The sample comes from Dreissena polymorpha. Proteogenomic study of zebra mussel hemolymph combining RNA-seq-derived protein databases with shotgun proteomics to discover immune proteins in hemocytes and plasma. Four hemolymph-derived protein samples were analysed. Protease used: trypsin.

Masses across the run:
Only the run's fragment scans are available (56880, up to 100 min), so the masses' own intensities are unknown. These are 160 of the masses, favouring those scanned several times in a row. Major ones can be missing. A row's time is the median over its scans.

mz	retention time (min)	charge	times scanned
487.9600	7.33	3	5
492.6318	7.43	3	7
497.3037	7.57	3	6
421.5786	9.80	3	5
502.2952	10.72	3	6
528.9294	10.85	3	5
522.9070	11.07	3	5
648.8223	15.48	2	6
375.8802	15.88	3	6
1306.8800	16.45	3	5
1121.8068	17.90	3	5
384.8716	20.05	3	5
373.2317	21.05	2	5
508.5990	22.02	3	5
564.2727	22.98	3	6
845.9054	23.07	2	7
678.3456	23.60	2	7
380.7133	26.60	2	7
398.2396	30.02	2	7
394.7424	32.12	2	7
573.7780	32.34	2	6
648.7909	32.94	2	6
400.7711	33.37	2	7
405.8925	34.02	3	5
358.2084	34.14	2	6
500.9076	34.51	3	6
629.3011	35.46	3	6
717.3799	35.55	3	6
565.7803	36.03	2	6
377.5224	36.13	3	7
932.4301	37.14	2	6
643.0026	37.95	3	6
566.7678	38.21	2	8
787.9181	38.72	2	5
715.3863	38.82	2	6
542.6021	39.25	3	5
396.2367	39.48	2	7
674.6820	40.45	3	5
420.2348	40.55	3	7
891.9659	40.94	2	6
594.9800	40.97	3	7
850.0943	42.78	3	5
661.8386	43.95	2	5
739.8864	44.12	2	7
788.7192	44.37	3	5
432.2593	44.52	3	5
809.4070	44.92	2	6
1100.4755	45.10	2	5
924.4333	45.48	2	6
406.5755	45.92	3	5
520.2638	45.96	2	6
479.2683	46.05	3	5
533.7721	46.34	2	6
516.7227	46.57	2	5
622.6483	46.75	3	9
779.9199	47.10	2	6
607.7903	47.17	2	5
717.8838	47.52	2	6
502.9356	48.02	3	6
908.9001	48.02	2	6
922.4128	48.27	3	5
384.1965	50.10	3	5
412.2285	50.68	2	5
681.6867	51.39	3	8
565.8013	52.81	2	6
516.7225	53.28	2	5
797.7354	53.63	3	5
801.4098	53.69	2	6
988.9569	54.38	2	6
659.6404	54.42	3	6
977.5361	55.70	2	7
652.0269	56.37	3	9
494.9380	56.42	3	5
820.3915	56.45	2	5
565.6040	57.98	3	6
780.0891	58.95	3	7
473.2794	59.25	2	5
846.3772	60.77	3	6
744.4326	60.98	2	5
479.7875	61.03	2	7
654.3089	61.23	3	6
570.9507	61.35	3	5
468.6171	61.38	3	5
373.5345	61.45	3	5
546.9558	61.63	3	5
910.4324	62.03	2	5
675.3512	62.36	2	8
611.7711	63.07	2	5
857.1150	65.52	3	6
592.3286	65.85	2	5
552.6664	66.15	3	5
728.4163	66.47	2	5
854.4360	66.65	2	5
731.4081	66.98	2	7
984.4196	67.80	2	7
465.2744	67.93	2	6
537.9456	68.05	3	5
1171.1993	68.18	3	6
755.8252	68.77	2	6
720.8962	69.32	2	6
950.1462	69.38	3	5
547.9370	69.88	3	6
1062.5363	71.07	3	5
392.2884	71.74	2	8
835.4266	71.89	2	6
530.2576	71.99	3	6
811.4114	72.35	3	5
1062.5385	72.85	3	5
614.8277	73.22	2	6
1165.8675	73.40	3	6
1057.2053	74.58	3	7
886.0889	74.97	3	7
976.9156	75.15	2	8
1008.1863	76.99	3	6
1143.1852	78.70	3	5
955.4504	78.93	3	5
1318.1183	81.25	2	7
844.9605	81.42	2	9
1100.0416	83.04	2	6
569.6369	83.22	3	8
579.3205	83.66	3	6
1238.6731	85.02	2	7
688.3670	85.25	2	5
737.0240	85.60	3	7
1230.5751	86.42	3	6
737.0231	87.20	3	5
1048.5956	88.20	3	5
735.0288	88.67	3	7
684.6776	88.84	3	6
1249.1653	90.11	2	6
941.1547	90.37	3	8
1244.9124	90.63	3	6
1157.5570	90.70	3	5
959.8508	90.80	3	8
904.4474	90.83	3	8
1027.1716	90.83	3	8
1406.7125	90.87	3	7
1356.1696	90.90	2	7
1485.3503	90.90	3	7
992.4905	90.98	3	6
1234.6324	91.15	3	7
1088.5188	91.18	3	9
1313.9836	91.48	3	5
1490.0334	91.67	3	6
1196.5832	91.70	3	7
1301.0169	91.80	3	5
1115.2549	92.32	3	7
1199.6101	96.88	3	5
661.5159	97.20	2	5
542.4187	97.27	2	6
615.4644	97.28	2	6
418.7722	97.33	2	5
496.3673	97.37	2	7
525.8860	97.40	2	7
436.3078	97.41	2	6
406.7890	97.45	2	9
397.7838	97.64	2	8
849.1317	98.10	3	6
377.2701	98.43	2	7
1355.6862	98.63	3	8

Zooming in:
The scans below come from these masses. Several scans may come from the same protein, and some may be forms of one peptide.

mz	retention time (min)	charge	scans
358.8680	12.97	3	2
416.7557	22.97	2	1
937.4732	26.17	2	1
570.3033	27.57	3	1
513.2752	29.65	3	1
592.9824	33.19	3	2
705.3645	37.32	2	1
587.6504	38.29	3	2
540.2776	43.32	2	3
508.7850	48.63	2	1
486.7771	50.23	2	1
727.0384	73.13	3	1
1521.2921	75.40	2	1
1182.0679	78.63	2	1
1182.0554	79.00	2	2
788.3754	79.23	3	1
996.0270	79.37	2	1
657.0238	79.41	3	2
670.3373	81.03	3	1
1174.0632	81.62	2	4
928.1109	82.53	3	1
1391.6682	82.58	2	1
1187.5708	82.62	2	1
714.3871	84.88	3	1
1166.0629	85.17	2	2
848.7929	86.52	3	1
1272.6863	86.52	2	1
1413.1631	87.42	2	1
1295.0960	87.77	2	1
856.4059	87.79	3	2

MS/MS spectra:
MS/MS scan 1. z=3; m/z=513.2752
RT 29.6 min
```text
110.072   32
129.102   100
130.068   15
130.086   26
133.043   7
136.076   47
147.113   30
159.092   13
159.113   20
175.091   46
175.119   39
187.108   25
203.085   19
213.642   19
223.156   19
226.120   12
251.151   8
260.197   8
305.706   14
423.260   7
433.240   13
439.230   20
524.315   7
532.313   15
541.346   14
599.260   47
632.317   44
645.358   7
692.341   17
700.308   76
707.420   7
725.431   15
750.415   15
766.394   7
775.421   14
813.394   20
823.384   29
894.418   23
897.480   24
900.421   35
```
Peptide: KKGNLPSITC[Carbamidomethyl]TYR
Confidence: very strong, 99%
Fragment ions:
```text
110.072   32 ?
129.102   100 b2²⁺
130.068   15 ?
130.086   26 ?
133.043   7 imm C(cam)
136.076   47 imm Y
147.113   30 ?
159.092   13 ?
159.113   20 ?
175.091   46 ?
175.119   39 y1
187.108   25 ?
203.085   19 ?
213.642   19 ?
223.156   19 ?
226.120   12 ?
251.151   8 ?
260.197   8 ?
305.706   14 ?
423.260   7 ?
433.240   13 ?
439.230   20 y3
524.315   7 b5-NH3
532.313   15 ?
541.346   14 b5
599.260   47 y4
632.317   44 y11-H2O²⁺
645.358   7 ?
692.341   17 ?
700.308   76 y5
707.420   7 b7-H2O
725.431   15 b7
750.415   15 ?
766.394   7 ?
775.421   14 ?
813.394   20 y6
823.384   29 ?
894.418   23 ?
897.480   24 ?
900.421   35 y7
```
Probable second peptide in the scan: MAMC[Carbamidomethyl]VNTAK, charge 2, m/z 513.23; its peaks: y1 (147.113); b2 (203.085); y4 (433.240); y6 (692.341); y7 (823.384); y8 (894.418)

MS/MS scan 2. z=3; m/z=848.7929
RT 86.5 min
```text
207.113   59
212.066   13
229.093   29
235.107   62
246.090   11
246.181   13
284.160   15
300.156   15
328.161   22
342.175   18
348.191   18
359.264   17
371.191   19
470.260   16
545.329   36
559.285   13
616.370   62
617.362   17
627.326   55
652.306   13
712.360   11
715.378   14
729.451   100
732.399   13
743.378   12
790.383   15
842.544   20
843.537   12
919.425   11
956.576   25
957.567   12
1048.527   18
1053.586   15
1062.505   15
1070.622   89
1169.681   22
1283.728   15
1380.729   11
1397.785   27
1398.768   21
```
Peptide: AYLGK[Carbamyl]GVMNAVNNVNNIIAGELVK
Confidence: strong, 90%
Fragment ions:
```text
207.113   59 a2
212.066   13 ?
229.093   29 internal NN
235.107   62 b2
246.090   11 internal MN
246.181   13 y2
284.160   15 ?
300.156   15 internal GEL
328.161   22 internal VNN
342.175   18 internal NNI
348.191   18 b3
359.264   17 y3
371.191   19 internal IAGE
470.260   16 ?
545.329   36 y5
559.285   13 b5-NH3
616.370   62 y6
617.362   17 ?
627.326   55 ?
652.306   13 ?
712.360   11 ?
715.378   14 b7-NH3
729.451   100 y7
732.399   13 b7
743.378   12 ?
790.383   15 ?
842.544   20 y8
843.537   12 ?
919.425   11 ?
956.576   25 y9
957.567   12 ?
1048.527   18 b10
1053.586   15 y10-NH3
1062.505   15 ?
1070.622   89 y10
1169.681   22 y11
1283.728   15 y12
1380.729   11 y13-NH3
1397.785   27 y13
1398.768   21 ?
```

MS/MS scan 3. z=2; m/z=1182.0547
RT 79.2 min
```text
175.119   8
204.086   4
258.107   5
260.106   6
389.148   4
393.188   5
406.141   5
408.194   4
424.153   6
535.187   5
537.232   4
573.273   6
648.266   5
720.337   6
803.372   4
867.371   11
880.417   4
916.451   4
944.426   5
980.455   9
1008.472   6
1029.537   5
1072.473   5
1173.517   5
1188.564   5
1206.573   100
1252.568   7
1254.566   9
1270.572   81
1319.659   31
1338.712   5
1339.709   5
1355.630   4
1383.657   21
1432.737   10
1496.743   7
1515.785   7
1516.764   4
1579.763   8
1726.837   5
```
Peptide: LAMQEFM[Oxidation]ILPTGASSFTEAM[Oxidation]R
Confidence: very strong, 99%
Fragment ions:
```text
175.119   8 y1
204.086   4 ?
258.107   5 ?
260.106   6 ?
389.148   4 internal MQE
393.188   5 y3
406.141   5 internal EFM[Oxidation]-H2O
408.194   4 internal FM[Oxidation]I
424.153   6 internal EFM[Oxidation]
535.187   5 ?
537.232   4 ?
573.273   6 b5
648.266   5 ?
720.337   6 b6
803.372   4 b7-CH4SO
867.371   11 b7
880.417   4 y8-CH4SO
916.451   4 ?
944.426   5 ?
980.455   9 b8
1008.472   6 y10-CH4SO
1029.537   5 b9-CH4SO
1072.473   5 y10
1173.517   5 y11
1188.564   5 ?
1206.573   100 y12-CH4SO
1252.568   7 y12-H2O
1254.566   9 ?
1270.572   81 y12
1319.659   31 y13-CH4SO
1338.712   5 ?
1339.709   5 ?
1355.630   4 ?
1383.657   21 y13
1432.737   10 y14-CH4SO
1496.743   7 y14
1515.785   7 ?
1516.764   4 ?
1579.763   8 ?
1726.837   5 y16-CH4SO
```

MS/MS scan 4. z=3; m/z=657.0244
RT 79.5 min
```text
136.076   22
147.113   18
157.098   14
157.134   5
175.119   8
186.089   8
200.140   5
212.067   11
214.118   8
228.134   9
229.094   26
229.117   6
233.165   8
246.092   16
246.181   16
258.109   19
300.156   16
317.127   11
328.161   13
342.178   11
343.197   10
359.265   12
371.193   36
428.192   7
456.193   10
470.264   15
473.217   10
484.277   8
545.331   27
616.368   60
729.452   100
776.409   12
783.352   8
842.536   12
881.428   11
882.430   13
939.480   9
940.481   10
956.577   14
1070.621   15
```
Against scan 2, the neutral mass is about 575.31 Da lighter. The peaks in common include scan 2's y2, y3, y5, y6, y7, y8, y9 and y10. Shifted by that mass: that scan's b7 to 157.098 (b2 here), b10 to 473.217 (b5 here).
Peptide: GVMNAVNNVNNIIAGELVK
Confidence: very strong, 99%
Fragment ions:
```text
136.076   22 ?
147.113   18 y1
157.098   14 b2
157.134   5 ?
175.119   8 ?
186.089   8 internal NA
200.140   5 internal NI-CO
212.067   11 ?
214.118   8 internal VN
228.134   9 internal NI
229.094   26 internal NN
229.117   6 ?
233.165   8 ?
246.092   16 internal MN
246.181   16 y2
258.109   19 internal AGE
300.156   16 internal GEL
317.127   11 internal MNA
328.161   13 internal VNN
342.178   11 internal NNI
343.197   10 ?
359.265   12 y3
371.193   36 internal IAGE
428.192   7 ?
456.193   10 b5-NH3
470.264   15 ?
473.217   10 b5
484.277   8 ?
545.331   27 y5
616.368   60 y6
729.452   100 y7
776.409   12 ?
783.352   8 b8-NH3
842.536   12 y8
881.428   11 b9-H2O
882.430   13 ?
939.480   9 ?
940.481   10 ?
956.577   14 y9
1070.621   15 y10
```

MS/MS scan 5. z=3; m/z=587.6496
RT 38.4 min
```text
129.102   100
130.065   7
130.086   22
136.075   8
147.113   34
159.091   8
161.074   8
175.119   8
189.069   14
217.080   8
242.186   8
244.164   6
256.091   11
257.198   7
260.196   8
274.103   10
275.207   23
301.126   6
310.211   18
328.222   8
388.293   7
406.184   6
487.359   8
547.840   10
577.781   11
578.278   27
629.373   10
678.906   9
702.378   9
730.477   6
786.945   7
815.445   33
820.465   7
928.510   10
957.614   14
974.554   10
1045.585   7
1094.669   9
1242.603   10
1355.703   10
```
Peptide: MGSEVYHNLKDVIKK
Confidence: very strong, 99%
Fragment ions:
```text
129.102   100 y1-H2O
130.065   7 ?
130.086   22 y1-NH3
136.075   8 imm Y
147.113   34 y1
159.091   8 ?
161.074   8 a2
175.119   8 ?
189.069   14 b2
217.080   8 ?
242.186   8 internal LK
244.164   6 ?
256.091   11 internal GSE-H2O
257.198   7 y2-H2O
260.196   8 ?
274.103   10 internal GSE
275.207   23 y2
301.126   6 ?
310.211   18 ?
328.222   8 ?
388.293   7 y3
406.184   6 ?
487.359   8 y4
547.840   10 y9²⁺
577.781   11 ?
578.278   27 ?
629.373   10 y10²⁺
678.906   9 y11²⁺
702.378   9 ?
730.477   6 y6
786.945   7 y13²⁺
815.445   33 y14²⁺
820.465   7 ?
928.510   10 ?
957.614   14 y8
974.554   10 ?
1045.585   7 ?
1094.669   9 y9
1242.603   10 ?
1355.703   10 ?
```

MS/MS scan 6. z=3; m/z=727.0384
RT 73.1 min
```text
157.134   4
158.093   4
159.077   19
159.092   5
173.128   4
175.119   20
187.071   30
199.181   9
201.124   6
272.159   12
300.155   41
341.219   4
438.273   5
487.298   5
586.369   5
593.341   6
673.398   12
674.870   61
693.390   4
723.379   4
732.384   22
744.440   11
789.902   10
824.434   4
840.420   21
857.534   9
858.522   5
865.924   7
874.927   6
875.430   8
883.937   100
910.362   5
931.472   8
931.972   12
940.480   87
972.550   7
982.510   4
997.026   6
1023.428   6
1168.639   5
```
Peptide: DAILSTDDYGRDLASVQALR
Confidence: very strong, 99%
Fragment ions:
```text
157.134   4 ?
158.093   4 y1-NH3
159.077   19 a2
159.092   5 ?
173.128   4 internal LS-CO
175.119   20 y1
187.071   30 b2
199.181   9 ?
201.124   6 internal LS
272.159   12 a3
300.155   41 b3
341.219   4 ?
438.273   5 ?
487.298   5 y4
586.369   5 y5
593.341   6 y11²⁺
673.398   12 y6
674.870   61 y12²⁺
693.390   4 ?
723.379   4 y13-H2O²⁺
732.384   22 y13²⁺
744.440   11 y7
789.902   10 y14²⁺
824.434   4 ?
840.420   21 y15²⁺
857.534   9 ?
858.522   5 ?
865.924   7 ?
874.927   6 y16-H2O²⁺
875.430   8 y16-NH3²⁺
883.937   100 y16²⁺
910.362   5 ?
931.472   8 y17-H2O²⁺
931.972   12 y17-NH3²⁺
940.480   87 y17²⁺
972.550   7 y9
982.510   4 ?
997.026   6 y18²⁺
1023.428   6 ?
1168.639   5 y11-NH3
```

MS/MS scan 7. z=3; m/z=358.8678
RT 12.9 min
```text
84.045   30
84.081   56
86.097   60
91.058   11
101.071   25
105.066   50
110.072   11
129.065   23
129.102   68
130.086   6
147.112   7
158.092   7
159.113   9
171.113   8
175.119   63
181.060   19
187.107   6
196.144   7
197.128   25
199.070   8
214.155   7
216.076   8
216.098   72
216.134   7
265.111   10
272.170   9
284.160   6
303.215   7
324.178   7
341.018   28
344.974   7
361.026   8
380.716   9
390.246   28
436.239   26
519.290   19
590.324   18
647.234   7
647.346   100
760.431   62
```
Peptide: VSQLGAESKR
Confidence: very strong, 99%
Fragment ions:
```text
84.045   30 imm E-H2O
84.081   56 imm K-NH3
86.097   60 imm L/I
91.058   11 ?
101.071   25 imm Q
105.066   50 ?
110.072   11 ?
129.065   23 internal GA
129.102   68 ?
130.086   6 ?
147.112   7 ?
158.092   7 y1-NH3
159.113   9 a2
171.113   8 internal LG
175.119   63 y1
181.060   19 ?
187.107   6 b2
196.144   7 ?
197.128   25 ?
199.070   8 ?
214.155   7 ?
216.076   8 ?
216.098   72 internal SQ
216.134   7 internal SK
265.111   10 ?
272.170   9 ?
284.160   6 ?
303.215   7 y2
324.178   7 y6²⁺
341.018   28 ?
344.974   7 ?
361.026   8 ?
380.716   9 y7²⁺
390.246   28 y3
436.239   26 y8-NH3²⁺
519.290   19 y4
590.324   18 y5
647.234   7 ?
647.346   100 y6
760.431   62 y7
```

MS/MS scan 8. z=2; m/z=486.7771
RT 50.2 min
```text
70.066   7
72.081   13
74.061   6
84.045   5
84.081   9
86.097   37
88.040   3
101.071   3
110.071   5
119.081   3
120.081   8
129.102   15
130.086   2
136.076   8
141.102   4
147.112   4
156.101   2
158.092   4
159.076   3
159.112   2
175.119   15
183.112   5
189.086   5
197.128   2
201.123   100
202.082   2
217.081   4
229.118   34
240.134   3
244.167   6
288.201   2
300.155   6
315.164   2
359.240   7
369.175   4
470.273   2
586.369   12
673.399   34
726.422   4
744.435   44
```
Compared with scan 6, this peptide measures about 1206.55 Da lighter. Recurring here: scan 6's y1, y5, y6 and y7.
Peptide: DLASVQALR
Confidence: strong, 95%
Fragment ions:
```text
70.066   7 ?
72.081   13 imm V
74.061   6 ?
84.045   5 imm Q-NH3
84.081   9 ?
86.097   37 imm L/I
88.040   3 a1
101.071   3 imm Q
110.071   5 ?
119.081   3 ?
120.081   8 ?
129.102   15 ?
130.086   2 ?
136.076   8 ?
141.102   4 ?
147.112   4 ?
156.101   2 ?
158.092   4 y1-NH3
159.076   3 internal AS
159.112   2 ?
175.119   15 y1
183.112   5 ?
189.086   5 ?
197.128   2 ?
201.123   100 a2
202.082   2 ?
217.081   4 ?
229.118   34 b2
240.134   3 ?
244.167   6 ?
288.201   2 y2
300.155   6 b3
315.164   2 internal SVQ
359.240   7 y3
369.175   4 b4-H2O
470.273   2 y4-NH3
586.369   12 y5
673.399   34 y6
726.422   4 y7-H2O
744.435   44 y7
```

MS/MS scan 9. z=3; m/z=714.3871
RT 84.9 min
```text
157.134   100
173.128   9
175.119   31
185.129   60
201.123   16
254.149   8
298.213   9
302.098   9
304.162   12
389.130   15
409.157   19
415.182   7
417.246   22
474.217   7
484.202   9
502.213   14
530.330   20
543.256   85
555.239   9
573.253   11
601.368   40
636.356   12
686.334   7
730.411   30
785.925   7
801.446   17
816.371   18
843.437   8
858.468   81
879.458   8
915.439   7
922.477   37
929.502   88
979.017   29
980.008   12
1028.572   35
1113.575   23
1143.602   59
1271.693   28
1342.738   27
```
Peptide: AIISADDLAKDVAGAEALLER
Confidence: very strong, 99%
Fragment ions:
```text
157.134   100 a2
173.128   9 internal IS-CO
175.119   31 y1
185.129   60 b2
201.123   16 internal IS
254.149   8 ?
298.213   9 b3
302.098   9 internal ADD
304.162   12 y2
389.130   15 internal SADD
409.157   19 ?
415.182   7 internal ADDL
417.246   22 y3
474.217   7 ?
484.202   9 ?
502.213   14 ?
530.330   20 y4
543.256   85 ?
555.239   9 ?
573.253   11 ?
601.368   40 y5
636.356   12 y12²⁺
686.334   7 b7
730.411   30 y6
785.925   7 y15²⁺
801.446   17 y7
816.371   18 ?
843.437   8 y16²⁺
858.468   81 y8
879.458   8 ?
915.439   7 ?
922.477   37 y18²⁺
929.502   88 y9
979.017   29 y19²⁺
980.008   12 ?
1028.572   35 y10
1113.575   23 b11
1143.602   59 y11
1271.693   28 y12
1342.738   27 y13
```

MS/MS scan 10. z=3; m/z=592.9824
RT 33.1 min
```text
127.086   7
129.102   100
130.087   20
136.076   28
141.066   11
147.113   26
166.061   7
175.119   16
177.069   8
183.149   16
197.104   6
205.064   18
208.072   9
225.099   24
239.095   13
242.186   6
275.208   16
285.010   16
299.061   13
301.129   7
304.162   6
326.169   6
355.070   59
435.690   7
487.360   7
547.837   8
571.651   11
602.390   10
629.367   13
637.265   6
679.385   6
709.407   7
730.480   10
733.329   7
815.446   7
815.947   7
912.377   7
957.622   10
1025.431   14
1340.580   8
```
Against scan 5, the neutral mass is about 16.00 Da heavier. The peaks in common include scan 5's y1, y2, y4, y6, y8, y9²⁺, y10²⁺ and y14²⁺. Moved by the same mass: that scan's b2 to 205.064.
Peptide: M[Oxidation]GSEVYHNLKDVIKK
Confidence: very strong, 99%
Fragment ions:
```text
127.086   7 ?
129.102   100 y1-H2O
130.087   20 y1-NH3
136.076   28 imm Y
141.066   11 b2-CH4SO
147.113   26 y1
166.061   7 ?
175.119   16 ?
177.069   8 a2
183.149   16 ?
197.104   6 ?
205.064   18 b2
208.072   9 ?
225.099   24 ?
239.095   13 ?
242.186   6 ?
275.208   16 y2
285.010   16 ?
299.061   13 ?
301.129   7 ?
304.162   6 ?
326.169   6 ?
355.070   59 ?
435.690   7 ?
487.360   7 y4
547.837   8 y9²⁺
571.651   11 parent-CH4SO³⁺
602.390   10 y5
629.367   13 y10²⁺
637.265   6 ?
679.385   6 ?
709.407   7 ?
730.480   10 y6
733.329   7 ?
815.446   7 y14²⁺
815.947   7 y14²⁺ iso1
912.377   7 ?
957.622   10 y8
1025.431   14 ?
1340.580   8 ?
```

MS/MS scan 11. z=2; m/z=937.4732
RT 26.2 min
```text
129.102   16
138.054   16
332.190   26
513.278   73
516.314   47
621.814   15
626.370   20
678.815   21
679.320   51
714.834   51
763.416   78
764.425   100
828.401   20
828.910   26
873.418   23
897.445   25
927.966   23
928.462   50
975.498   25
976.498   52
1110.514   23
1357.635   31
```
Peptide: RLQDIHPDHEDAINAK at M+2
Confidence: strong, 90%
Fragment ions:
```text
129.102   16 y1-H2O
138.054   16 ?
332.190   26 y3
513.278   73 b4
516.314   47 y5
621.814   15 ?
626.370   20 b5
678.815   21 b11²⁺
679.320   51 b11²⁺ iso1
714.834   51 ?
763.416   78 b6
764.425   100 b6 iso1
828.401   20 ?
828.910   26 ?
873.418   23 ?
897.445   25 y8
927.966   23 parent-NH3²⁺
928.462   50 parent-NH3²⁺ iso1
975.498   25 b8
976.498   52 b8 iso1
1110.514   23 ?
1357.635   31 ?
```

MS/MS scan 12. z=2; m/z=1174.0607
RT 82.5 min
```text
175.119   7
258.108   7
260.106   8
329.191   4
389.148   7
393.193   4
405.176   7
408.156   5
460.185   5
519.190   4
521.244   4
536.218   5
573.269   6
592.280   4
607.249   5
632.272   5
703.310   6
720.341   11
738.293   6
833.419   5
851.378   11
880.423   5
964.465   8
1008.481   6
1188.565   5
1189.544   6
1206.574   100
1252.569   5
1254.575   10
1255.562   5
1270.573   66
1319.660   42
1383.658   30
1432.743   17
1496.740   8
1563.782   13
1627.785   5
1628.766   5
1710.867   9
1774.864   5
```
Relative to scan 3, the neutral mass is about 15.99 Da lighter. The peaks in common include scan 3's b5, b6, y1, y3, y12, y13 and y14. Shifted by that mass: scan 3's b7 to 851.378, b8 to 964.465.
Peptide: LAMQEFMILPTGASSFTEAM[Oxidation]R
Confidence: strong, 90%
Fragment ions:
```text
175.119   7 y1
258.108   7 ?
260.106   8 ?
329.191   4 y3-CH4SO
389.148   7 internal MQE
393.193   4 y3
405.176   7 internal QEF
408.156   5 internal EFM
460.185   5 internal AMQE
519.190   4 ?
521.244   4 internal EFMI
536.218   5 internal MQEF
573.269   6 b5
592.280   4 ?
607.249   5 ?
632.272   5 ?
703.310   6 b6-NH3
720.341   11 b6
738.293   6 ?
833.419   5 ?
851.378   11 b7
880.423   5 ?
964.465   8 b8
1008.481   6 y10-CH4SO
1188.565   5 ?
1189.544   6 ?
1206.574   100 y12-CH4SO
1252.569   5 y12-H2O
1254.575   10 ?
1255.562   5 ?
1270.573   66 y12
1319.660   42 y13-CH4SO
1383.658   30 y13
1432.743   17 y14-CH4SO
1496.740   8 y14
1563.782   13 y15-CH4SO
1627.785   5 y15
1628.766   5 ?
1710.867   9 ?
1774.864   5 y16
```

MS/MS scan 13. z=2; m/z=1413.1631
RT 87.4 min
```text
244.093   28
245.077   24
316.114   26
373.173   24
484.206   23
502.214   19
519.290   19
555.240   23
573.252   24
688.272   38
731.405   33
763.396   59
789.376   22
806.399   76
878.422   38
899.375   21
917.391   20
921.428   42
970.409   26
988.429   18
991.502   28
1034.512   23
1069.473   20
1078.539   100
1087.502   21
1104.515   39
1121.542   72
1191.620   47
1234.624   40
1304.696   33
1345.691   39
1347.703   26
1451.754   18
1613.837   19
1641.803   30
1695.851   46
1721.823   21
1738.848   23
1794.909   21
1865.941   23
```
Peptide: SGLDEADQTAVDEFLLSLDGTENK[Carbamyl]SK
Confidence: strong, 85%
Fragment ions:
```text
244.093   28 internal DQ
245.077   24 internal DE
316.114   26 internal DEA
373.173   24 b4
484.206   23 b5-H2O
502.214   19 b5
519.290   19 y4
555.240   23 b6-H2O
573.252   24 b6
688.272   38 b7
731.405   33 ?
763.396   59 ?
789.376   22 y7-NH3
806.399   76 y7
878.422   38 ?
899.375   21 b9-H2O
917.391   20 b9
921.428   42 y8
970.409   26 b10-H2O
988.429   18 b10
991.502   28 ?
1034.512   23 y9
1069.473   20 b11-H2O
1078.539   100 ?
1087.502   21 b11
1104.515   39 y10-NH3
1121.542   72 y10
1191.620   47 ?
1234.624   40 y11
1304.696   33 ?
1345.691   39 ?
1347.703   26 y12
1451.754   18 ?
1613.837   19 ?
1641.803   30 ?
1695.851   46 ?
1721.823   21 y15-NH3
1738.848   23 y15
1794.909   21 ?
1865.941   23 ?
```

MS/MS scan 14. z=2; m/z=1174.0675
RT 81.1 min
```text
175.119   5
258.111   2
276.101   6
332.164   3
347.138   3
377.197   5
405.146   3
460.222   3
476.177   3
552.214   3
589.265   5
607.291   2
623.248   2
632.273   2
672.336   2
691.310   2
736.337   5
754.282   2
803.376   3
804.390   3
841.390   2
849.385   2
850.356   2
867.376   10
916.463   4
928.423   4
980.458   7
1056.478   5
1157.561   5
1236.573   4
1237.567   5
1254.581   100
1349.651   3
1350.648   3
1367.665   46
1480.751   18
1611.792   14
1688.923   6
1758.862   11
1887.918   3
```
Against scan 3, this peptide measures about 15.97 Da lighter. Shared peaks include scan 3's b7, b8 and y1. Shifted by that mass: scan 3's y10 to 1056.478, y12 to 1254.581, y13 to 1367.665, y14 to 1480.751.
Peptide: LAM[Oxidation]QEFMILPTGASSFTEAMR
Confidence: strong, 90%
Fragment ions:
```text
175.119   5 y1
258.111   2 internal QE
276.101   6 internal M[Oxidation]Q
332.164   3 b3
347.138   3 internal AM[Oxidation]Q
377.197   5 y3
405.146   3 internal M[Oxidation]QE
460.222   3 b4
476.177   3 ?
552.214   3 internal M[Oxidation]QEF
589.265   5 b5
607.291   2 y5
623.248   2 ?
632.273   2 ?
672.336   2 b6-CH4SO
691.310   2 ?
736.337   5 b6
754.282   2 ?
803.376   3 b7-CH4SO
804.390   3 ?
841.390   2 y7
849.385   2 ?
850.356   2 b7-NH3
867.376   10 b7
916.463   4 b8-CH4SO
928.423   4 y8
980.458   7 b8
1056.478   5 y10
1157.561   5 ?
1236.573   4 y12-H2O
1237.567   5 y12-NH3
1254.581   100 y12
1349.651   3 y13-H2O
1350.648   3 y13-NH3
1367.665   46 y13
1480.751   18 y14
1611.792   14 y15
1688.923   6 ?
1758.862   11 y16
1887.918   3 y17
```

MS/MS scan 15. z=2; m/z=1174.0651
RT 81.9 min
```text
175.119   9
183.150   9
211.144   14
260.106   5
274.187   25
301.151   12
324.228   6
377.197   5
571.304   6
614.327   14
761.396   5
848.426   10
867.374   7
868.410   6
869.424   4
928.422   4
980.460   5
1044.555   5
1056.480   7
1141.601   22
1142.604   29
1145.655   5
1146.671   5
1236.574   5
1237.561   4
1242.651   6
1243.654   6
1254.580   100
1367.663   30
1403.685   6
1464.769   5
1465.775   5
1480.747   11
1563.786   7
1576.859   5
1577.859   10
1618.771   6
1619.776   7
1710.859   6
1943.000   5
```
Same precursor as scan 14. A modification may sit on another residue here, which would move the fragments between the two sites. The peaks in common include that scan's b8, y1, y3, y8, y10, y12, y13 and y14.
Peptide: LAMQEFM[Oxidation]ILPTGASSFTEAMR
Confidence: weak, 60%
Next best: LAM[Oxidation]QEFMILPTGASSFTEAMR, very weak, 30%
The doubt is over which residue is modified.
Fragment ions (best match):
```text
175.119   9 y1
183.150   9 internal LP-CO
211.144   14 internal LP
260.106   5 internal MQ
274.187   25 ?
301.151   12 ?
324.228   6 internal ILP
377.197   5 y3
571.304   6 ?
614.327   14 ?
761.396   5 ?
848.426   10 ?
867.374   7 b7
868.410   6 ?
869.424   4 ?
928.422   4 y8
980.460   5 b8
1044.555   5 ?
1056.480   7 y10
1141.601   22 ?
1142.604   29 ?
1145.655   5 ?
1146.671   5 ?
1236.574   5 y12-H2O
1237.561   4 y12-NH3
1242.651   6 ?
1243.654   6 ?
1254.580   100 y12
1367.663   30 y13
1403.685   6 ?
1464.769   5 ?
1465.775   5 ?
1480.747   11 y14
1563.786   7 y15-CH4SO
1576.859   5 ?
1577.859   10 ?
1618.771   6 ?
1619.776   7 ?
1710.859   6 y16-CH4SO
1943.000   5 ?
```
Probable second peptide in the scan: SVNMPIIGGHSGVTIIPLISQC[Carbamidomethyl]TPPVSFPQDVR, charge 3, m/z 1172.95; its peaks: y2 (274.187); b3 (301.151); y5 (614.327); y6 (761.396); y7 (848.426); y9 (1044.555); y10 (1141.601); y11 (1242.651); b16 (1576.859)

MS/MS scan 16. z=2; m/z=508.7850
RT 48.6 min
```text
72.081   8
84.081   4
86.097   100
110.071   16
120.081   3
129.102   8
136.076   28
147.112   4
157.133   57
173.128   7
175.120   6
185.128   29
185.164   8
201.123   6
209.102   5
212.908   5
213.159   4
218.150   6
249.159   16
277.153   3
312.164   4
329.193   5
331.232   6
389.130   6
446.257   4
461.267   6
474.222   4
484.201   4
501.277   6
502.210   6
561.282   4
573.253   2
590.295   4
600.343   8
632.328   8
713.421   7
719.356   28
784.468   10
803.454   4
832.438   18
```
Relative to scan 9, the neutral mass is about 1124.58 Da lighter. The peaks in common include scan 9's b2. Moved by the same mass: that scan's y12 to 147.112 (y1 here), y13 to 218.150 (y2 here).
Peptide: AIISADDLAK
Confidence: very strong, 99%
Fragment ions:
```text
72.081   8 ?
84.081   4 imm K-NH3
86.097   100 imm L/I
110.071   16 ?
120.081   3 ?
129.102   8 y1-H2O
136.076   28 ?
147.112   4 y1
157.133   57 a2
173.128   7 ?
175.120   6 ?
185.128   29 b2
185.164   8 ?
201.123   6 y2-NH3
209.102   5 ?
212.908   5 ?
213.159   4 ?
218.150   6 y2
249.159   16 ?
277.153   3 ?
312.164   4 ?
329.193   5 ?
331.232   6 y3
389.130   6 internal SADD
446.257   4 y4
461.267   6 ?
474.222   4 ?
484.201   4 ?
501.277   6 ?
502.210   6 ?
561.282   4 y5
573.253   2 ?
590.295   4 ?
600.343   8 ?
632.328   8 y6
713.421   7 ?
719.356   28 y7
784.468   10 ?
803.454   4 ?
832.438   18 y8
```
Probable second peptide in the scan: LYEPVHAIVATPGR, charge 3, m/z 508.28; its peaks: y1 (175.120); b2 (277.153); y3 (329.193); y5 (501.277); y6 (600.343); y8 (784.468)

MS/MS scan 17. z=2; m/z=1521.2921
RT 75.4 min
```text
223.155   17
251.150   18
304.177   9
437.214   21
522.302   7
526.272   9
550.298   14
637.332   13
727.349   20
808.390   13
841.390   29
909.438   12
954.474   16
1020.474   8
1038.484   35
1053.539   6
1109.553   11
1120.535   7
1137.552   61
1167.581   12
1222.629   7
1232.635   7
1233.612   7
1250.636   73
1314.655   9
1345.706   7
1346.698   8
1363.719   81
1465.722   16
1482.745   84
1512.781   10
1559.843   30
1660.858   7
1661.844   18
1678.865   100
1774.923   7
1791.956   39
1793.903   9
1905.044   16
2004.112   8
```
Peptide: no confident match

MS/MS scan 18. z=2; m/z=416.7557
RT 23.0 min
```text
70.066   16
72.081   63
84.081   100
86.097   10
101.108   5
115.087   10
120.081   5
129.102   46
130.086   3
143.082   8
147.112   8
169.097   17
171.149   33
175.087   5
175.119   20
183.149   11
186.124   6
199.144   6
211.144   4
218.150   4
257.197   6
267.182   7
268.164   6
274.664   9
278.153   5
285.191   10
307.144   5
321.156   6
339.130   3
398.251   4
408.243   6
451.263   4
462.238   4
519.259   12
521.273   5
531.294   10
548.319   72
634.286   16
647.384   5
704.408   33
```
Peptide: KGVPLYR
Confidence: very strong, 99%
Fragment ions:
```text
70.066   16 imm P
72.081   63 imm V
84.081   100 imm K-NH3
86.097   10 imm L/I
101.108   5 a1
115.087   10 ?
120.081   5 ?
129.102   46 ?
130.086   3 ?
143.082   8 ?
147.112   8 ?
169.097   17 b2-NH3
171.149   33 ?
175.087   5 ?
175.119   20 y1
183.149   11 internal PL-CO
186.124   6 b2
199.144   6 ?
211.144   4 internal PL
218.150   4 ?
257.197   6 a3
267.182   7 b3-H2O
268.164   6 b3-NH3
274.664   9 y4²⁺
278.153   5 ?
285.191   10 b3
307.144   5 ?
321.156   6 y2-NH3
339.130   3 ?
398.251   4 ?
408.243   6 parent-NH3²⁺
451.263   4 y3
462.238   4 ?
519.259   12 ?
521.273   5 ?
531.294   10 y4-NH3
548.319   72 y4
634.286   16 ?
647.384   5 y5
704.408   33 y6
```

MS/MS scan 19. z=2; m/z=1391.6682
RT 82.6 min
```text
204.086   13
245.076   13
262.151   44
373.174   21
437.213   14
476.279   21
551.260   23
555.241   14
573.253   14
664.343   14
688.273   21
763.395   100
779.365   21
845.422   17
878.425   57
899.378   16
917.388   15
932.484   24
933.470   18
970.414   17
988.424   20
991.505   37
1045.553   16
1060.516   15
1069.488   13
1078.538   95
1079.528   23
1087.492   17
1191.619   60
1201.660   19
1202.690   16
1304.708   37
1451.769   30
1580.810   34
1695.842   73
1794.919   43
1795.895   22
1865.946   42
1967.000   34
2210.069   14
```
Compared with scan 13, this peptide measures about 42.99 Da lighter. Shared peaks include scan 13's b4, b6, b7, b9, b10 and b11. Shifted by that mass: that scan's y7 to 763.395, y8 to 878.425, y9 to 991.505, y10 to 1078.538, y11 to 1191.619.
Peptide: SGLDEADQTAVDEFLLSLDGTENKSK
Confidence: very strong, 99%
Fragment ions:
```text
204.086   13 ?
245.076   13 internal DE
262.151   44 ?
373.174   21 b4
437.213   14 ?
476.279   21 y4
551.260   23 ?
555.241   14 b6-H2O
573.253   14 b6
664.343   14 ?
688.273   21 b7
763.395   100 y7
779.365   21 ?
845.422   17 ?
878.425   57 y8
899.378   16 b9-H2O
917.388   15 b9
932.484   24 ?
933.470   18 y17²⁺
970.414   17 b10-H2O
988.424   20 b10
991.505   37 y9
1045.553   16 ?
1060.516   15 y10-H2O
1069.488   13 b11-H2O
1078.538   95 y10
1079.528   23 ?
1087.492   17 b11
1191.619   60 y11
1201.660   19 ?
1202.690   16 ?
1304.708   37 y12
1451.769   30 y13
1580.810   34 y14
1695.842   73 y15
1794.919   43 y16
1795.895   22 ?
1865.946   42 y17
1967.000   34 y18
2210.069   14 y20
```

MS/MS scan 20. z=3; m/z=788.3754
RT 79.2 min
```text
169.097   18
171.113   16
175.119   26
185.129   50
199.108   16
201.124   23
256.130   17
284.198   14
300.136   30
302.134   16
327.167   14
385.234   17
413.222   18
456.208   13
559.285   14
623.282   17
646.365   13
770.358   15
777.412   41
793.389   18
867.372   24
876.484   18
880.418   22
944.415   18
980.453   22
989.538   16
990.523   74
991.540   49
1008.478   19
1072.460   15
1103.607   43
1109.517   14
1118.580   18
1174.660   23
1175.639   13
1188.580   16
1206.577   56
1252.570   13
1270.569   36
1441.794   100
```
Same neutral mass as scan 3, at another charge and at about the same time. Recurring here: scan 3's b7, b8, y1, y10 and y12.
Peptide: LAMQEFM[Oxidation]ILPTGASSFTEAM[Oxidation]R
Confidence: weak, 60%
Next best: LAM[Oxidation]QEFMILPTGASSFTEAM[Oxidation]R, very weak, 25%
The doubt is over which residue is modified.
Fragment ions (best match):
```text
169.097   18 ?
171.113   16 ?
175.119   26 y1
185.129   50 b2
199.108   16 ?
201.124   23 ?
256.130   17 internal PTG
284.198   14 ?
300.136   30 ?
302.134   16 internal TEA
327.167   14 internal PTGA
385.234   17 ?
413.222   18 ?
456.208   13 ?
559.285   14 y5-CH4SO
623.282   17 y5
646.365   13 ?
770.358   15 y6
777.412   41 ?
793.389   18 y7-CH4SO
867.372   24 b7
876.484   18 ?
880.418   22 y8-CH4SO
944.415   18 y8
980.453   22 b8
989.538   16 ?
990.523   74 ?
991.540   49 ?
1008.478   19 y10-CH4SO
1072.460   15 y10
1103.607   43 ?
1109.517   14 y11-CH4SO
1118.580   18 ?
1174.660   23 ?
1175.639   13 ?
1188.580   16 ?
1206.577   56 y12-CH4SO
1252.570   13 y12-H2O
1270.569   36 y12
1441.794   100 ?
```

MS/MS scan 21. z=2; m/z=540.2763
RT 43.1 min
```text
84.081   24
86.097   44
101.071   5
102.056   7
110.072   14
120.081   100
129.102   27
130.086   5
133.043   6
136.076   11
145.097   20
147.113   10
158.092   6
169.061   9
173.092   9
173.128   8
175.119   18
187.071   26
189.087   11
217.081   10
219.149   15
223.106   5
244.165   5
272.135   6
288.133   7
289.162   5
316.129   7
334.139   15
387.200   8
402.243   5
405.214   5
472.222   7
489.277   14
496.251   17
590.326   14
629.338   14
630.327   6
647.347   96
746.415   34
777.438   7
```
Peptide: EGFVGTSLNR
Confidence: very strong, 99%
Fragment ions:
```text
84.081   24 ?
86.097   44 imm L/I
101.071   5 ?
102.056   7 a1
110.072   14 ?
120.081   100 imm F
129.102   27 ?
130.086   5 ?
133.043   6 ?
136.076   11 ?
145.097   20 ?
147.113   10 ?
158.092   6 y1-NH3
169.061   9 b2-H2O
173.092   9 ?
173.128   8 ?
175.119   18 y1
187.071   26 b2
189.087   11 internal TS
217.081   10 ?
219.149   15 ?
223.106   5 ?
244.165   5 ?
272.135   6 y2-NH3
288.133   7 ?
289.162   5 y2
316.129   7 b3-H2O
334.139   15 b3
387.200   8 ?
402.243   5 y3
405.214   5 internal FVGT
472.222   7 b5-H2O
489.277   14 y4
496.251   17 ?
590.326   14 y5
629.338   14 y6-H2O
630.327   6 y6-NH3
647.347   96 y6
746.415   34 y7
777.438   7 ?
```

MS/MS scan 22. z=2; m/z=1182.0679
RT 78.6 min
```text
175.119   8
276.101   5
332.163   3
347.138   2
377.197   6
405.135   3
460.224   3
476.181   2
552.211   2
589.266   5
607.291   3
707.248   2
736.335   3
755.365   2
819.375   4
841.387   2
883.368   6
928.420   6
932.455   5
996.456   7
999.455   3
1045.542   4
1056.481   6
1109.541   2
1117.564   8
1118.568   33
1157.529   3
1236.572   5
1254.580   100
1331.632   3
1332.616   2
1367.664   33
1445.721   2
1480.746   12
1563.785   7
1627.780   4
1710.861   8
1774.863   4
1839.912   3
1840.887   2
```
Compared with scan 14, this peptide measures about 16.00 Da heavier. The peaks in common include that scan's y3, y5, y7, y8, y10, y12, y13 and y14. Moved by the same mass: scan 14's b7 to 883.368, b8 to 996.456, y15 to 1627.780, y16 to 1774.863.
Peptide: LAM[Oxidation]QEFM[Oxidation]ILPTGASSFTEAMR
Confidence: strong, 90%
Fragment ions:
```text
175.119   8 y1
276.101   5 internal M[Oxidation]Q
332.163   3 b3
347.138   2 internal AM[Oxidation]Q
377.197   6 y3
405.135   3 ?
460.224   3 b4
476.181   2 internal AM[Oxidation]QE
552.211   2 internal M[Oxidation]QEF
589.266   5 b5
607.291   3 y5
707.248   2 ?
736.335   3 b6
755.365   2 ?
819.375   4 b7-CH4SO
841.387   2 y7
883.368   6 b7
928.420   6 y8
932.455   5 b8-CH4SO
996.456   7 b8
999.455   3 y9
1045.542   4 b9-CH4SO
1056.481   6 y10
1109.541   2 b9
1117.564   8 ?
1118.568   33 ?
1157.529   3 y11
1236.572   5 y12-H2O
1254.580   100 y12
1331.632   3 ?
1332.616   2 ?
1367.664   33 y13
1445.721   2 ?
1480.746   12 y14
1563.785   7 y15-CH4SO
1627.780   4 y15
1710.861   8 y16-CH4SO
1774.863   4 y16
1839.912   3 ?
1840.887   2 ?
```

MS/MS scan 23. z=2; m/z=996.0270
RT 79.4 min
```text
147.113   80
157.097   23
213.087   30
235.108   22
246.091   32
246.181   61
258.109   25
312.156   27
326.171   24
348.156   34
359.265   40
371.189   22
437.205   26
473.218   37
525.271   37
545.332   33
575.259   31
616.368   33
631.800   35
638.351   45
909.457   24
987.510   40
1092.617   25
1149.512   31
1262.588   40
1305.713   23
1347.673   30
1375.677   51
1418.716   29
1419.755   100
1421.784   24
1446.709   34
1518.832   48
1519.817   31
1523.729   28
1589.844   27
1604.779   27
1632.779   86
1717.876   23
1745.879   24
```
Peptide: not identified

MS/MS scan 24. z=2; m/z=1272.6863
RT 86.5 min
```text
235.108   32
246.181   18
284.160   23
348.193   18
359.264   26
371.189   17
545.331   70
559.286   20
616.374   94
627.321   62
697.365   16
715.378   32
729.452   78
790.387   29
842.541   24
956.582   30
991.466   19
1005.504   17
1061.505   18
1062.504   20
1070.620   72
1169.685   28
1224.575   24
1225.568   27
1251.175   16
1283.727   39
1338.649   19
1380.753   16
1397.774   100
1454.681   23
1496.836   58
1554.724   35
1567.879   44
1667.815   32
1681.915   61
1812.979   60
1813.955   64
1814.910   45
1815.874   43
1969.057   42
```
Same neutral mass as scan 2, in a different charge state and at about the same time. The peaks in common include that scan's y6, y7, y8, y9, y10, y11, y12 and y13.
Peptide: AYLGK[Carbamyl]GVMNAVNNVNNIIAGELVK
Confidence: strong, 90%
Fragment ions:
```text
235.108   32 b2
246.181   18 y2
284.160   23 ?
348.193   18 b3
359.264   26 y3
371.189   17 ?
545.331   70 y5
559.286   20 b5-NH3
616.374   94 y6
627.321   62 ?
697.365   16 ?
715.378   32 b7-NH3
729.452   78 y7
790.387   29 ?
842.541   24 y8
956.582   30 y9
991.466   19 ?
1005.504   17 ?
1061.505   18 ?
1062.504   20 ?
1070.620   72 y10
1169.685   28 y11
1224.575   24 ?
1225.568   27 ?
1251.175   16 ?
1283.727   39 y12
1338.649   19 ?
1380.753   16 y13-NH3
1397.774   100 y13
1454.681   23 ?
1496.836   58 y14
1554.724   35 ?
1567.879   44 y15
1667.815   32 ?
1681.915   61 y16
1812.979   60 y17
1813.955   64 ?
1814.910   45 ?
1815.874   43 ?
1969.057   42 y19
```

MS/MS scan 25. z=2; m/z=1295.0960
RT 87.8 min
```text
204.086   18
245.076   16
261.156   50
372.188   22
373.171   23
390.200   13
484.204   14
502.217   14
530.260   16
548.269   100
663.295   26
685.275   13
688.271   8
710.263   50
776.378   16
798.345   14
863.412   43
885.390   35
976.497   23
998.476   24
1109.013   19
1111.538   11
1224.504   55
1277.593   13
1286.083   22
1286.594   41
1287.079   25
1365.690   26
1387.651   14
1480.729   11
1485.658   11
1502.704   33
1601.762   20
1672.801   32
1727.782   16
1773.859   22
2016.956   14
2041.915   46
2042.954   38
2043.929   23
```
Against scan 19, this peptide measures about 193.14 Da lighter. Shared peaks include scan 19's b4 and b7. Shifted by that mass: scan 19's y15 to 1502.704 (y13 here), y16 to 1601.762 (y14 here), y17 to 1672.801 (y15 here), y18 to 1773.859 (y16 here), y20 to 2016.956 (y18 here).
Peptide: SGLDEADQTAVDEFLLSLDGTENK and a sodium ion in place of a proton (+21.982 Da), position not fixed by the fragments
Confidence: strong, 90%
Fragment ions:
```text
204.086   18 ?
245.076   16 internal DE
261.156   50 y2
372.188   22 y3-H2O
373.171   23 b4
390.200   13 y3
484.204   14 b5-H2O
502.217   14 b5
530.260   16 y5-H2O
548.269   100 y5
663.295   26 y6
685.275   13 ?
688.271   8 b7
710.263   50 ?
776.378   16 y7
798.345   14 ?
863.412   43 y8
885.390   35 ?
976.497   23 y9
998.476   24 ?
1109.013   19 y20²⁺
1111.538   11 ?
1224.504   55 b12
1277.593   13 ?
1286.083   22 parent-H2O²⁺
1286.594   41 parent-NH3²⁺
1287.079   25 ?
1365.690   26 y12
1387.651   14 ?
1480.729   11 ?
1485.658   11 y13-NH3
1502.704   33 y13
1601.762   20 y14
1672.801   32 y15
1727.782   16 ?
1773.859   22 y16
2016.956   14 y18
2041.915   46 b19
2042.954   38 ?
2043.929   23 ?
```

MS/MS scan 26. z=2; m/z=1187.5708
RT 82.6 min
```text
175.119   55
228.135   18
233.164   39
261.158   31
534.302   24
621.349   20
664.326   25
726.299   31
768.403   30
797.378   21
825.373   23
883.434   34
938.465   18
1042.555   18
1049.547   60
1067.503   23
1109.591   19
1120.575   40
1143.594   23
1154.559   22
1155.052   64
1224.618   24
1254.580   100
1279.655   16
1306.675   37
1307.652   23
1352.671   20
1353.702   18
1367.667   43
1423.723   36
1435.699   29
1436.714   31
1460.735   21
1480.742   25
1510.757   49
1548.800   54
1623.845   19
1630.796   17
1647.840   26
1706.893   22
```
Peptide: [Carbamyl]-LAMQEFMILPTGASSFTEAMR
Confidence: very weak, 25%
Fragment ions:
```text
175.119   55 y1
228.135   18 b2
233.164   39 ?
261.158   31 ?
534.302   24 ?
621.349   20 ?
664.326   25 ?
726.299   31 ?
768.403   30 ?
797.378   21 ?
825.373   23 ?
883.434   34 ?
938.465   18 ?
1042.555   18 ?
1049.547   60 ?
1067.503   23 ?
1109.591   19 ?
1120.575   40 ?
1143.594   23 ?
1154.559   22 ?
1155.052   64 ?
1224.618   24 ?
1254.580   100 y12
1279.655   16 ?
1306.675   37 ?
1307.652   23 ?
1352.671   20 ?
1353.702   18 ?
1367.667   43 y13
1423.723   36 ?
1435.699   29 ?
1436.714   31 ?
1460.735   21 ?
1480.742   25 y14
1510.757   49 ?
1548.800   54 ?
1623.845   19 ?
1630.796   17 ?
1647.840   26 ?
1706.893   22 ?
```

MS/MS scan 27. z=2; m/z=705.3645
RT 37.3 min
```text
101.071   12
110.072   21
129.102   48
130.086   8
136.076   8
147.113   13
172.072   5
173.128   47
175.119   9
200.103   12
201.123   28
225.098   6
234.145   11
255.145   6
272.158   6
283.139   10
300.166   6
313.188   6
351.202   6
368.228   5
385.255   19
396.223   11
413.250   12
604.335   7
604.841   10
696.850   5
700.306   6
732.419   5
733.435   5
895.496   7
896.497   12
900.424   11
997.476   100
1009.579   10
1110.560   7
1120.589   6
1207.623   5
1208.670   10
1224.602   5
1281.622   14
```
Relative to scan 1, the neutral mass is about 128.09 Da lighter. Recurring here: scan 1's y1, y5 and y7. Moved by the same mass: that scan's b5 to 413.250 (b4 here).
Peptide: KGNLPSITC[Carbamidomethyl]TYR
Confidence: very strong, 99%
Fragment ions:
```text
101.071   12 ?
110.072   21 ?
129.102   48 ?
130.086   8 ?
136.076   8 imm Y
147.113   13 ?
172.072   5 ?
173.128   47 ?
175.119   9 y1
200.103   12 ?
201.123   28 ?
225.098   6 ?
234.145   11 ?
255.145   6 ?
272.158   6 ?
283.139   10 b3-NH3
300.166   6 b3
313.188   6 ?
351.202   6 ?
368.228   5 ?
385.255   19 a4
396.223   11 b4-NH3
413.250   12 b4
604.335   7 ?
604.841   10 ?
696.850   5 parent-NH3²⁺
700.306   6 y5
732.419   5 ?
733.435   5 ?
895.496   7 ?
896.497   12 ?
900.424   11 y7
997.476   100 y8
1009.579   10 ?
1110.560   7 y9
1120.589   6 ?
1207.623   5 ?
1208.670   10 ?
1224.602   5 y10
1281.622   14 y11
```

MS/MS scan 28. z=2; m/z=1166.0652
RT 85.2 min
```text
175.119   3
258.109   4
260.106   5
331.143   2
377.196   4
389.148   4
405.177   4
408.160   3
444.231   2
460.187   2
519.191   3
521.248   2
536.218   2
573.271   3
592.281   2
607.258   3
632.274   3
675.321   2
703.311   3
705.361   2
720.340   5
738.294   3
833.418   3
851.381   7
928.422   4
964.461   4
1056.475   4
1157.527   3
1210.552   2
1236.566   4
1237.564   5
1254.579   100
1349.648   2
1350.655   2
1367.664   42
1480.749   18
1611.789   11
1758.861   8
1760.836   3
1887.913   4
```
Against scan 12, this peptide measures about 15.99 Da lighter. The peaks in common include that scan's b5, b6, b7, b8 and y1. Shifted by that mass: scan 12's y3 to 377.196, y12 to 1254.579, y13 to 1367.664, y14 to 1480.749, y15 to 1611.789.
Peptide: LAMQEFMILPTGASSFTEAMR
Confidence: very strong, 99%
Fragment ions:
```text
175.119   3 y1
258.109   4 internal QE
260.106   5 internal MQ
331.143   2 internal AMQ
377.196   4 y3
389.148   4 internal MQE
405.177   4 internal QEF
408.160   3 internal EFM
444.231   2 b4
460.187   2 internal AMQE
519.191   3 ?
521.248   2 ?
536.218   2 internal MQEF
573.271   3 b5
592.281   2 ?
607.258   3 ?
632.274   3 ?
675.321   2 ?
703.311   3 b6-NH3
705.361   2 ?
720.340   5 b6
738.294   3 ?
833.418   3 ?
851.381   7 b7
928.422   4 y8
964.461   4 b8
1056.475   4 y10
1157.527   3 y11
1210.552   2 ?
1236.566   4 y12-H2O
1237.564   5 y12-NH3
1254.579   100 y12
1349.648   2 y13-H2O
1350.655   2 y13-H2O iso1
1367.664   42 y13
1480.749   18 y14
1611.789   11 y15
1758.861   8 y16
1760.836   3 ?
1887.913   4 y17
```

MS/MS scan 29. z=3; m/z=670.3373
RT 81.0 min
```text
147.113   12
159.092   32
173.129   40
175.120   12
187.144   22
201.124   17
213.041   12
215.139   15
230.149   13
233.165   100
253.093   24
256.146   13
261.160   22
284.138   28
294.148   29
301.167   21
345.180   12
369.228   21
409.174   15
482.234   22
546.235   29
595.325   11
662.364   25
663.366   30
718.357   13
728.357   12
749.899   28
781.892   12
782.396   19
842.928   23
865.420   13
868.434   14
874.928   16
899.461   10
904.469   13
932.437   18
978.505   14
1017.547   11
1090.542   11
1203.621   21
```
Peptide: FLADFRDLVSWIHDM[Oxidation]K
Confidence: very strong, 99%
Fragment ions:
```text
147.113   12 y1
159.092   32 imm W
173.129   40 ?
175.120   12 ?
187.144   22 ?
201.124   17 ?
213.041   12 ?
215.139   15 ?
230.149   13 y2-CH4SO
233.165   100 a2
253.093   24 ?
256.146   13 ?
261.160   22 b2
284.138   28 ?
294.148   29 y2
301.167   21 ?
345.180   12 y3-CH4SO
369.228   21 ?
409.174   15 y3
482.234   22 y4-CH4SO
546.235   29 y4
595.325   11 y5-CH4SO
662.364   25 ?
663.366   30 ?
718.357   13 ?
728.357   12 ?
749.899   28 y12-CH4SO²⁺
781.892   12 y12²⁺
782.396   19 y12²⁺ iso1
842.928   23 y14-CH4SO²⁺
865.420   13 b7
868.434   14 y7-CH4SO
874.928   16 y14²⁺
899.461   10 ?
904.469   13 ?
932.437   18 y7
978.505   14 b8
1017.547   11 ?
1090.542   11 ?
1203.621   21 ?
```

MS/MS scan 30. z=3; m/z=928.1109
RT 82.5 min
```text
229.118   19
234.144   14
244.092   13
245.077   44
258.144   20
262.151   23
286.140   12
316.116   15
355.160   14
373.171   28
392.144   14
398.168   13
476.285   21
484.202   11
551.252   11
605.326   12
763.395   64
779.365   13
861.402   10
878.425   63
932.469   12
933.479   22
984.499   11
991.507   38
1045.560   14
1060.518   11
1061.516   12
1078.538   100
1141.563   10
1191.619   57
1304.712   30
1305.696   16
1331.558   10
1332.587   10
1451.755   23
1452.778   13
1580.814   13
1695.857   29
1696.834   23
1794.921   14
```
Same neutral mass as scan 19, at another charge and at about the same time. Recurring here: scan 19's y10, y11, y12, y13, y14, y15, y16 and y17²⁺.
Peptide: SGLDEADQTAVDEFLLSLDGTENKSK
Confidence: very strong, 99%
Fragment ions:
```text
229.118   19 internal LD
234.144   14 y2
244.092   13 internal DQ
245.077   44 internal DE
258.144   20 b3
262.151   23 ?
286.140   12 internal GLD
316.116   15 internal DEA
355.160   14 b4-H2O
373.171   28 b4
392.144   14 internal DEF
398.168   13 ?
476.285   21 y4
484.202   11 b5-H2O
551.252   11 ?
605.326   12 y5
763.395   64 y7
779.365   13 ?
861.402   10 y8-NH3
878.425   63 y8
932.469   12 ?
933.479   22 y17²⁺
984.499   11 ?
991.507   38 y9
1045.560   14 ?
1060.518   11 y10-H2O
1061.516   12 y10-NH3
1078.538   100 y10
1141.563   10 ?
1191.619   57 y11
1304.712   30 y12
1305.696   16 ?
1331.558   10 b13
1332.587   10 ?
1451.755   23 y13
1452.778   13 ?
1580.814   13 y14
1695.857   29 y15
1696.834   23 ?
1794.921   14 y16
```

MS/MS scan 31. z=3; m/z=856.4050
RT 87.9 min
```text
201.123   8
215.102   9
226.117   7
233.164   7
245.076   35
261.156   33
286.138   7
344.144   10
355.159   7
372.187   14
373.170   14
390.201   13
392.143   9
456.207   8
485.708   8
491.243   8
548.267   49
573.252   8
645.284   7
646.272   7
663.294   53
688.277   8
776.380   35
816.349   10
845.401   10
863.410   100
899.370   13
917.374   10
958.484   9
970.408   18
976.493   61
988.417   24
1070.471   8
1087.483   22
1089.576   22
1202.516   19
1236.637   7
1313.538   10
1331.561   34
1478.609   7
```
Against scan 25, the neutral mass is about 21.98 Da lighter. Recurring here: that scan's b7, y2, y3, y5, y6, y7, y8 and y9. Shifted by that mass: scan 25's b12 to 1202.516.
Peptide: SGLDEADQTAVDEFLLSLDGTENK
Confidence: very strong, 99%
Fragment ions:
```text
201.123   8 internal LS
215.102   9 internal VD
226.117   7 ?
233.164   7 ?
245.076   35 internal DE
261.156   33 y2
286.138   7 internal GLD
344.144   10 internal VDE
355.159   7 b4-H2O
372.187   14 y3-H2O
373.170   14 b4
390.201   13 y3
392.143   9 internal DEF
456.207   8 ?
485.708   8 ?
491.243   8 y4
548.267   49 y5
573.252   8 b6
645.284   7 y6-H2O
646.272   7 y6-NH3
663.294   53 y6
688.277   8 b7
776.380   35 y7
816.349   10 b8
845.401   10 y8-H2O
863.410   100 y8
899.370   13 b9-H2O
917.374   10 b9
958.484   9 y9-H2O
970.408   18 b10-H2O
976.493   61 y9
988.417   24 b10
1070.471   8 b11-NH3
1087.483   22 b11
1089.576   22 y10
1202.516   19 b12
1236.637   7 y11
1313.538   10 b13-H2O
1331.561   34 b13
1478.609   7 b14
```

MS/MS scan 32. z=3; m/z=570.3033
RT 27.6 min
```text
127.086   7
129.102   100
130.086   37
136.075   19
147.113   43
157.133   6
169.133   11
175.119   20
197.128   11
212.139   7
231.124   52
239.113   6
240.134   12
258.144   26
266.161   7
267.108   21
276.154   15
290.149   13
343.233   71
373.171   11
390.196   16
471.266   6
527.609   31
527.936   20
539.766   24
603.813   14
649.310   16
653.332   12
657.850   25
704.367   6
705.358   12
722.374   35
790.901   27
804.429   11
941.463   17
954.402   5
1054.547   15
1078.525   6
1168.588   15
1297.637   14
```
Peptide: KHEGVERDLAALNEK
Confidence: very strong, 99%
Fragment ions:
```text
127.086   7 ?
129.102   100 y1-H2O
130.086   37 y1-NH3
136.075   19 ?
147.113   43 y1
157.133   6 ?
169.133   11 ?
175.119   20 ?
197.128   11 ?
212.139   7 ?
231.124   52 ?
239.113   6 ?
240.134   12 ?
258.144   26 y2-H2O
266.161   7 b2
267.108   21 ?
276.154   15 y2
290.149   13 ?
343.233   71 ?
373.171   11 y3-NH3
390.196   16 y3
471.266   6 ?
527.609   31 ?
527.936   20 ?
539.766   24 ?
603.813   14 b11²⁺
649.310   16 ?
653.332   12 ?
657.850   25 y12²⁺
704.367   6 ?
705.358   12 ?
722.374   35 y13²⁺
790.901   27 y14²⁺
804.429   11 ?
941.463   17 ?
954.402   5 ?
1054.547   15 ?
1078.525   6 ?
1168.588   15 ?
1297.637   14 ?
```

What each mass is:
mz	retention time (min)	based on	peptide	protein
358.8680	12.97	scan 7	VSQLGAESKR	Uncharacterized protein (A0A9D3Y057)
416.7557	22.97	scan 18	KGVPLYR	Enolase (A0A9D4IQG2)
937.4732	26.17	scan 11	RLQDIHPDHEDAINAK at M+2	Uncharacterized protein (A0A9D3Y057)
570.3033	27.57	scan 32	KHEGVERDLAALNEK	Uncharacterized protein (A0A9D3Y057)
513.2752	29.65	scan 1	KKGNLPSITC[Carbamidomethyl]TYR	Secreted protein (A0A9D4GVC5)
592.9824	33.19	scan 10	M[Oxidation]GSEVYHNLKDVIKK	Enolase (A0A9D4IQG2)
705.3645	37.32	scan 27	KGNLPSITC[Carbamidomethyl]TYR	Secreted protein (A0A9D4GVC5)
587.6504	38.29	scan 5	MGSEVYHNLKDVIKK	Enolase (A0A9D4IQG2)
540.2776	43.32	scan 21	EGFVGTSLNR	Secreted protein (A0A9D4GVC5)
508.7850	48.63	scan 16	AIISADDLAK	Uncharacterized protein (A0A9D3Y057)
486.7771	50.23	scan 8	DLASVQALR	Uncharacterized protein (A0A9D3Y057)
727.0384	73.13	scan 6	DAILSTDDYGRDLASVQALR	Uncharacterized protein (A0A9D3Y057)
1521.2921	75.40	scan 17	no label	-
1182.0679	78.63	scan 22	LAM[Oxidation]QEFM[Oxidation]ILPTGASSFTEAMR	Enolase (A0A9D4IQG2)
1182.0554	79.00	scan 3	LAMQEFM[Oxidation]ILPTGASSFTEAM[Oxidation]R	Enolase (A0A9D4IQG2)
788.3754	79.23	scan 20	LAMQEFM[Oxidation]ILPTGASSFTEAM[Oxidation]R (site uncertain)	Enolase (A0A9D4IQG2)
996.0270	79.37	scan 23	no label	-
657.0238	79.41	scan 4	GVMNAVNNVNNIIAGELVK	Enolase (A0A9D4IQG2)
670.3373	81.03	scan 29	FLADFRDLVSWIHDM[Oxidation]K	Uncharacterized protein (A0A9D3Y057)
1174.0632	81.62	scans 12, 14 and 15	LAM[Oxidation]QEFMILPTGASSFTEAMR	Enolase (A0A9D4IQG2)
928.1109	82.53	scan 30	SGLDEADQTAVDEFLLSLDGTENKSK	Enolase (A0A9D4IQG2)
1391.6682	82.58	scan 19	SGLDEADQTAVDEFLLSLDGTENKSK	Enolase (A0A9D4IQG2)
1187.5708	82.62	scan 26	[Carbamyl]-LAMQEFMILPTGASSFTEAMR (only a guess)	Enolase (A0A9D4IQG2), if the peptide is right
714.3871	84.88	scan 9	AIISADDLAKDVAGAEALLER	Uncharacterized protein (A0A9D3Y057)
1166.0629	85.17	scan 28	LAMQEFMILPTGASSFTEAMR	Enolase (A0A9D4IQG2)
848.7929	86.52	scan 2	AYLGK[Carbamyl]GVMNAVNNVNNIIAGELVK	Enolase (A0A9D4IQG2)
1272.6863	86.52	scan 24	AYLGK[Carbamyl]GVMNAVNNVNNIIAGELVK	Enolase (A0A9D4IQG2)
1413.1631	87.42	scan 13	SGLDEADQTAVDEFLLSLDGTENK[Carbamyl]SK	Enolase (A0A9D4IQG2)
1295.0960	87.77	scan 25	SGLDEADQTAVDEFLLSLDGTENK, carrying a sodium ion in place of a proton (+21.982 Da) at an undetermined site	Enolase (A0A9D4IQG2)
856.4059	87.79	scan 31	SGLDEADQTAVDEFLLSLDGTENK	Enolase (A0A9D4IQG2)

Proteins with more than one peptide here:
- Scans 1, 21 and 27: 3 peptides of Secreted protein (DPMN_123999, A0A9D4GVC5). These scans cover residues 42-51 and 59-71 of its 144 residues.
- Scans 2, 3, 4, 5, 10, 12, 13, 14, 15, 18, 19, 20, 22, 24, 25, 28, 30 and 31: 7 peptides of Enolase (DPMN_159151, A0A9D4IQG2). These scans cover residues 56-105, 126-132 and 163-198 of its 436 residues. Scan 26 may belong here too.
- Scans 6, 7, 8, 9, 11, 16, 29 and 32: 8 peptides of Uncharacterized protein (DPMN_194383, A0A9D3Y057). These scans cover residues 158-177, 179-218 and 249-285 of its 295 residues.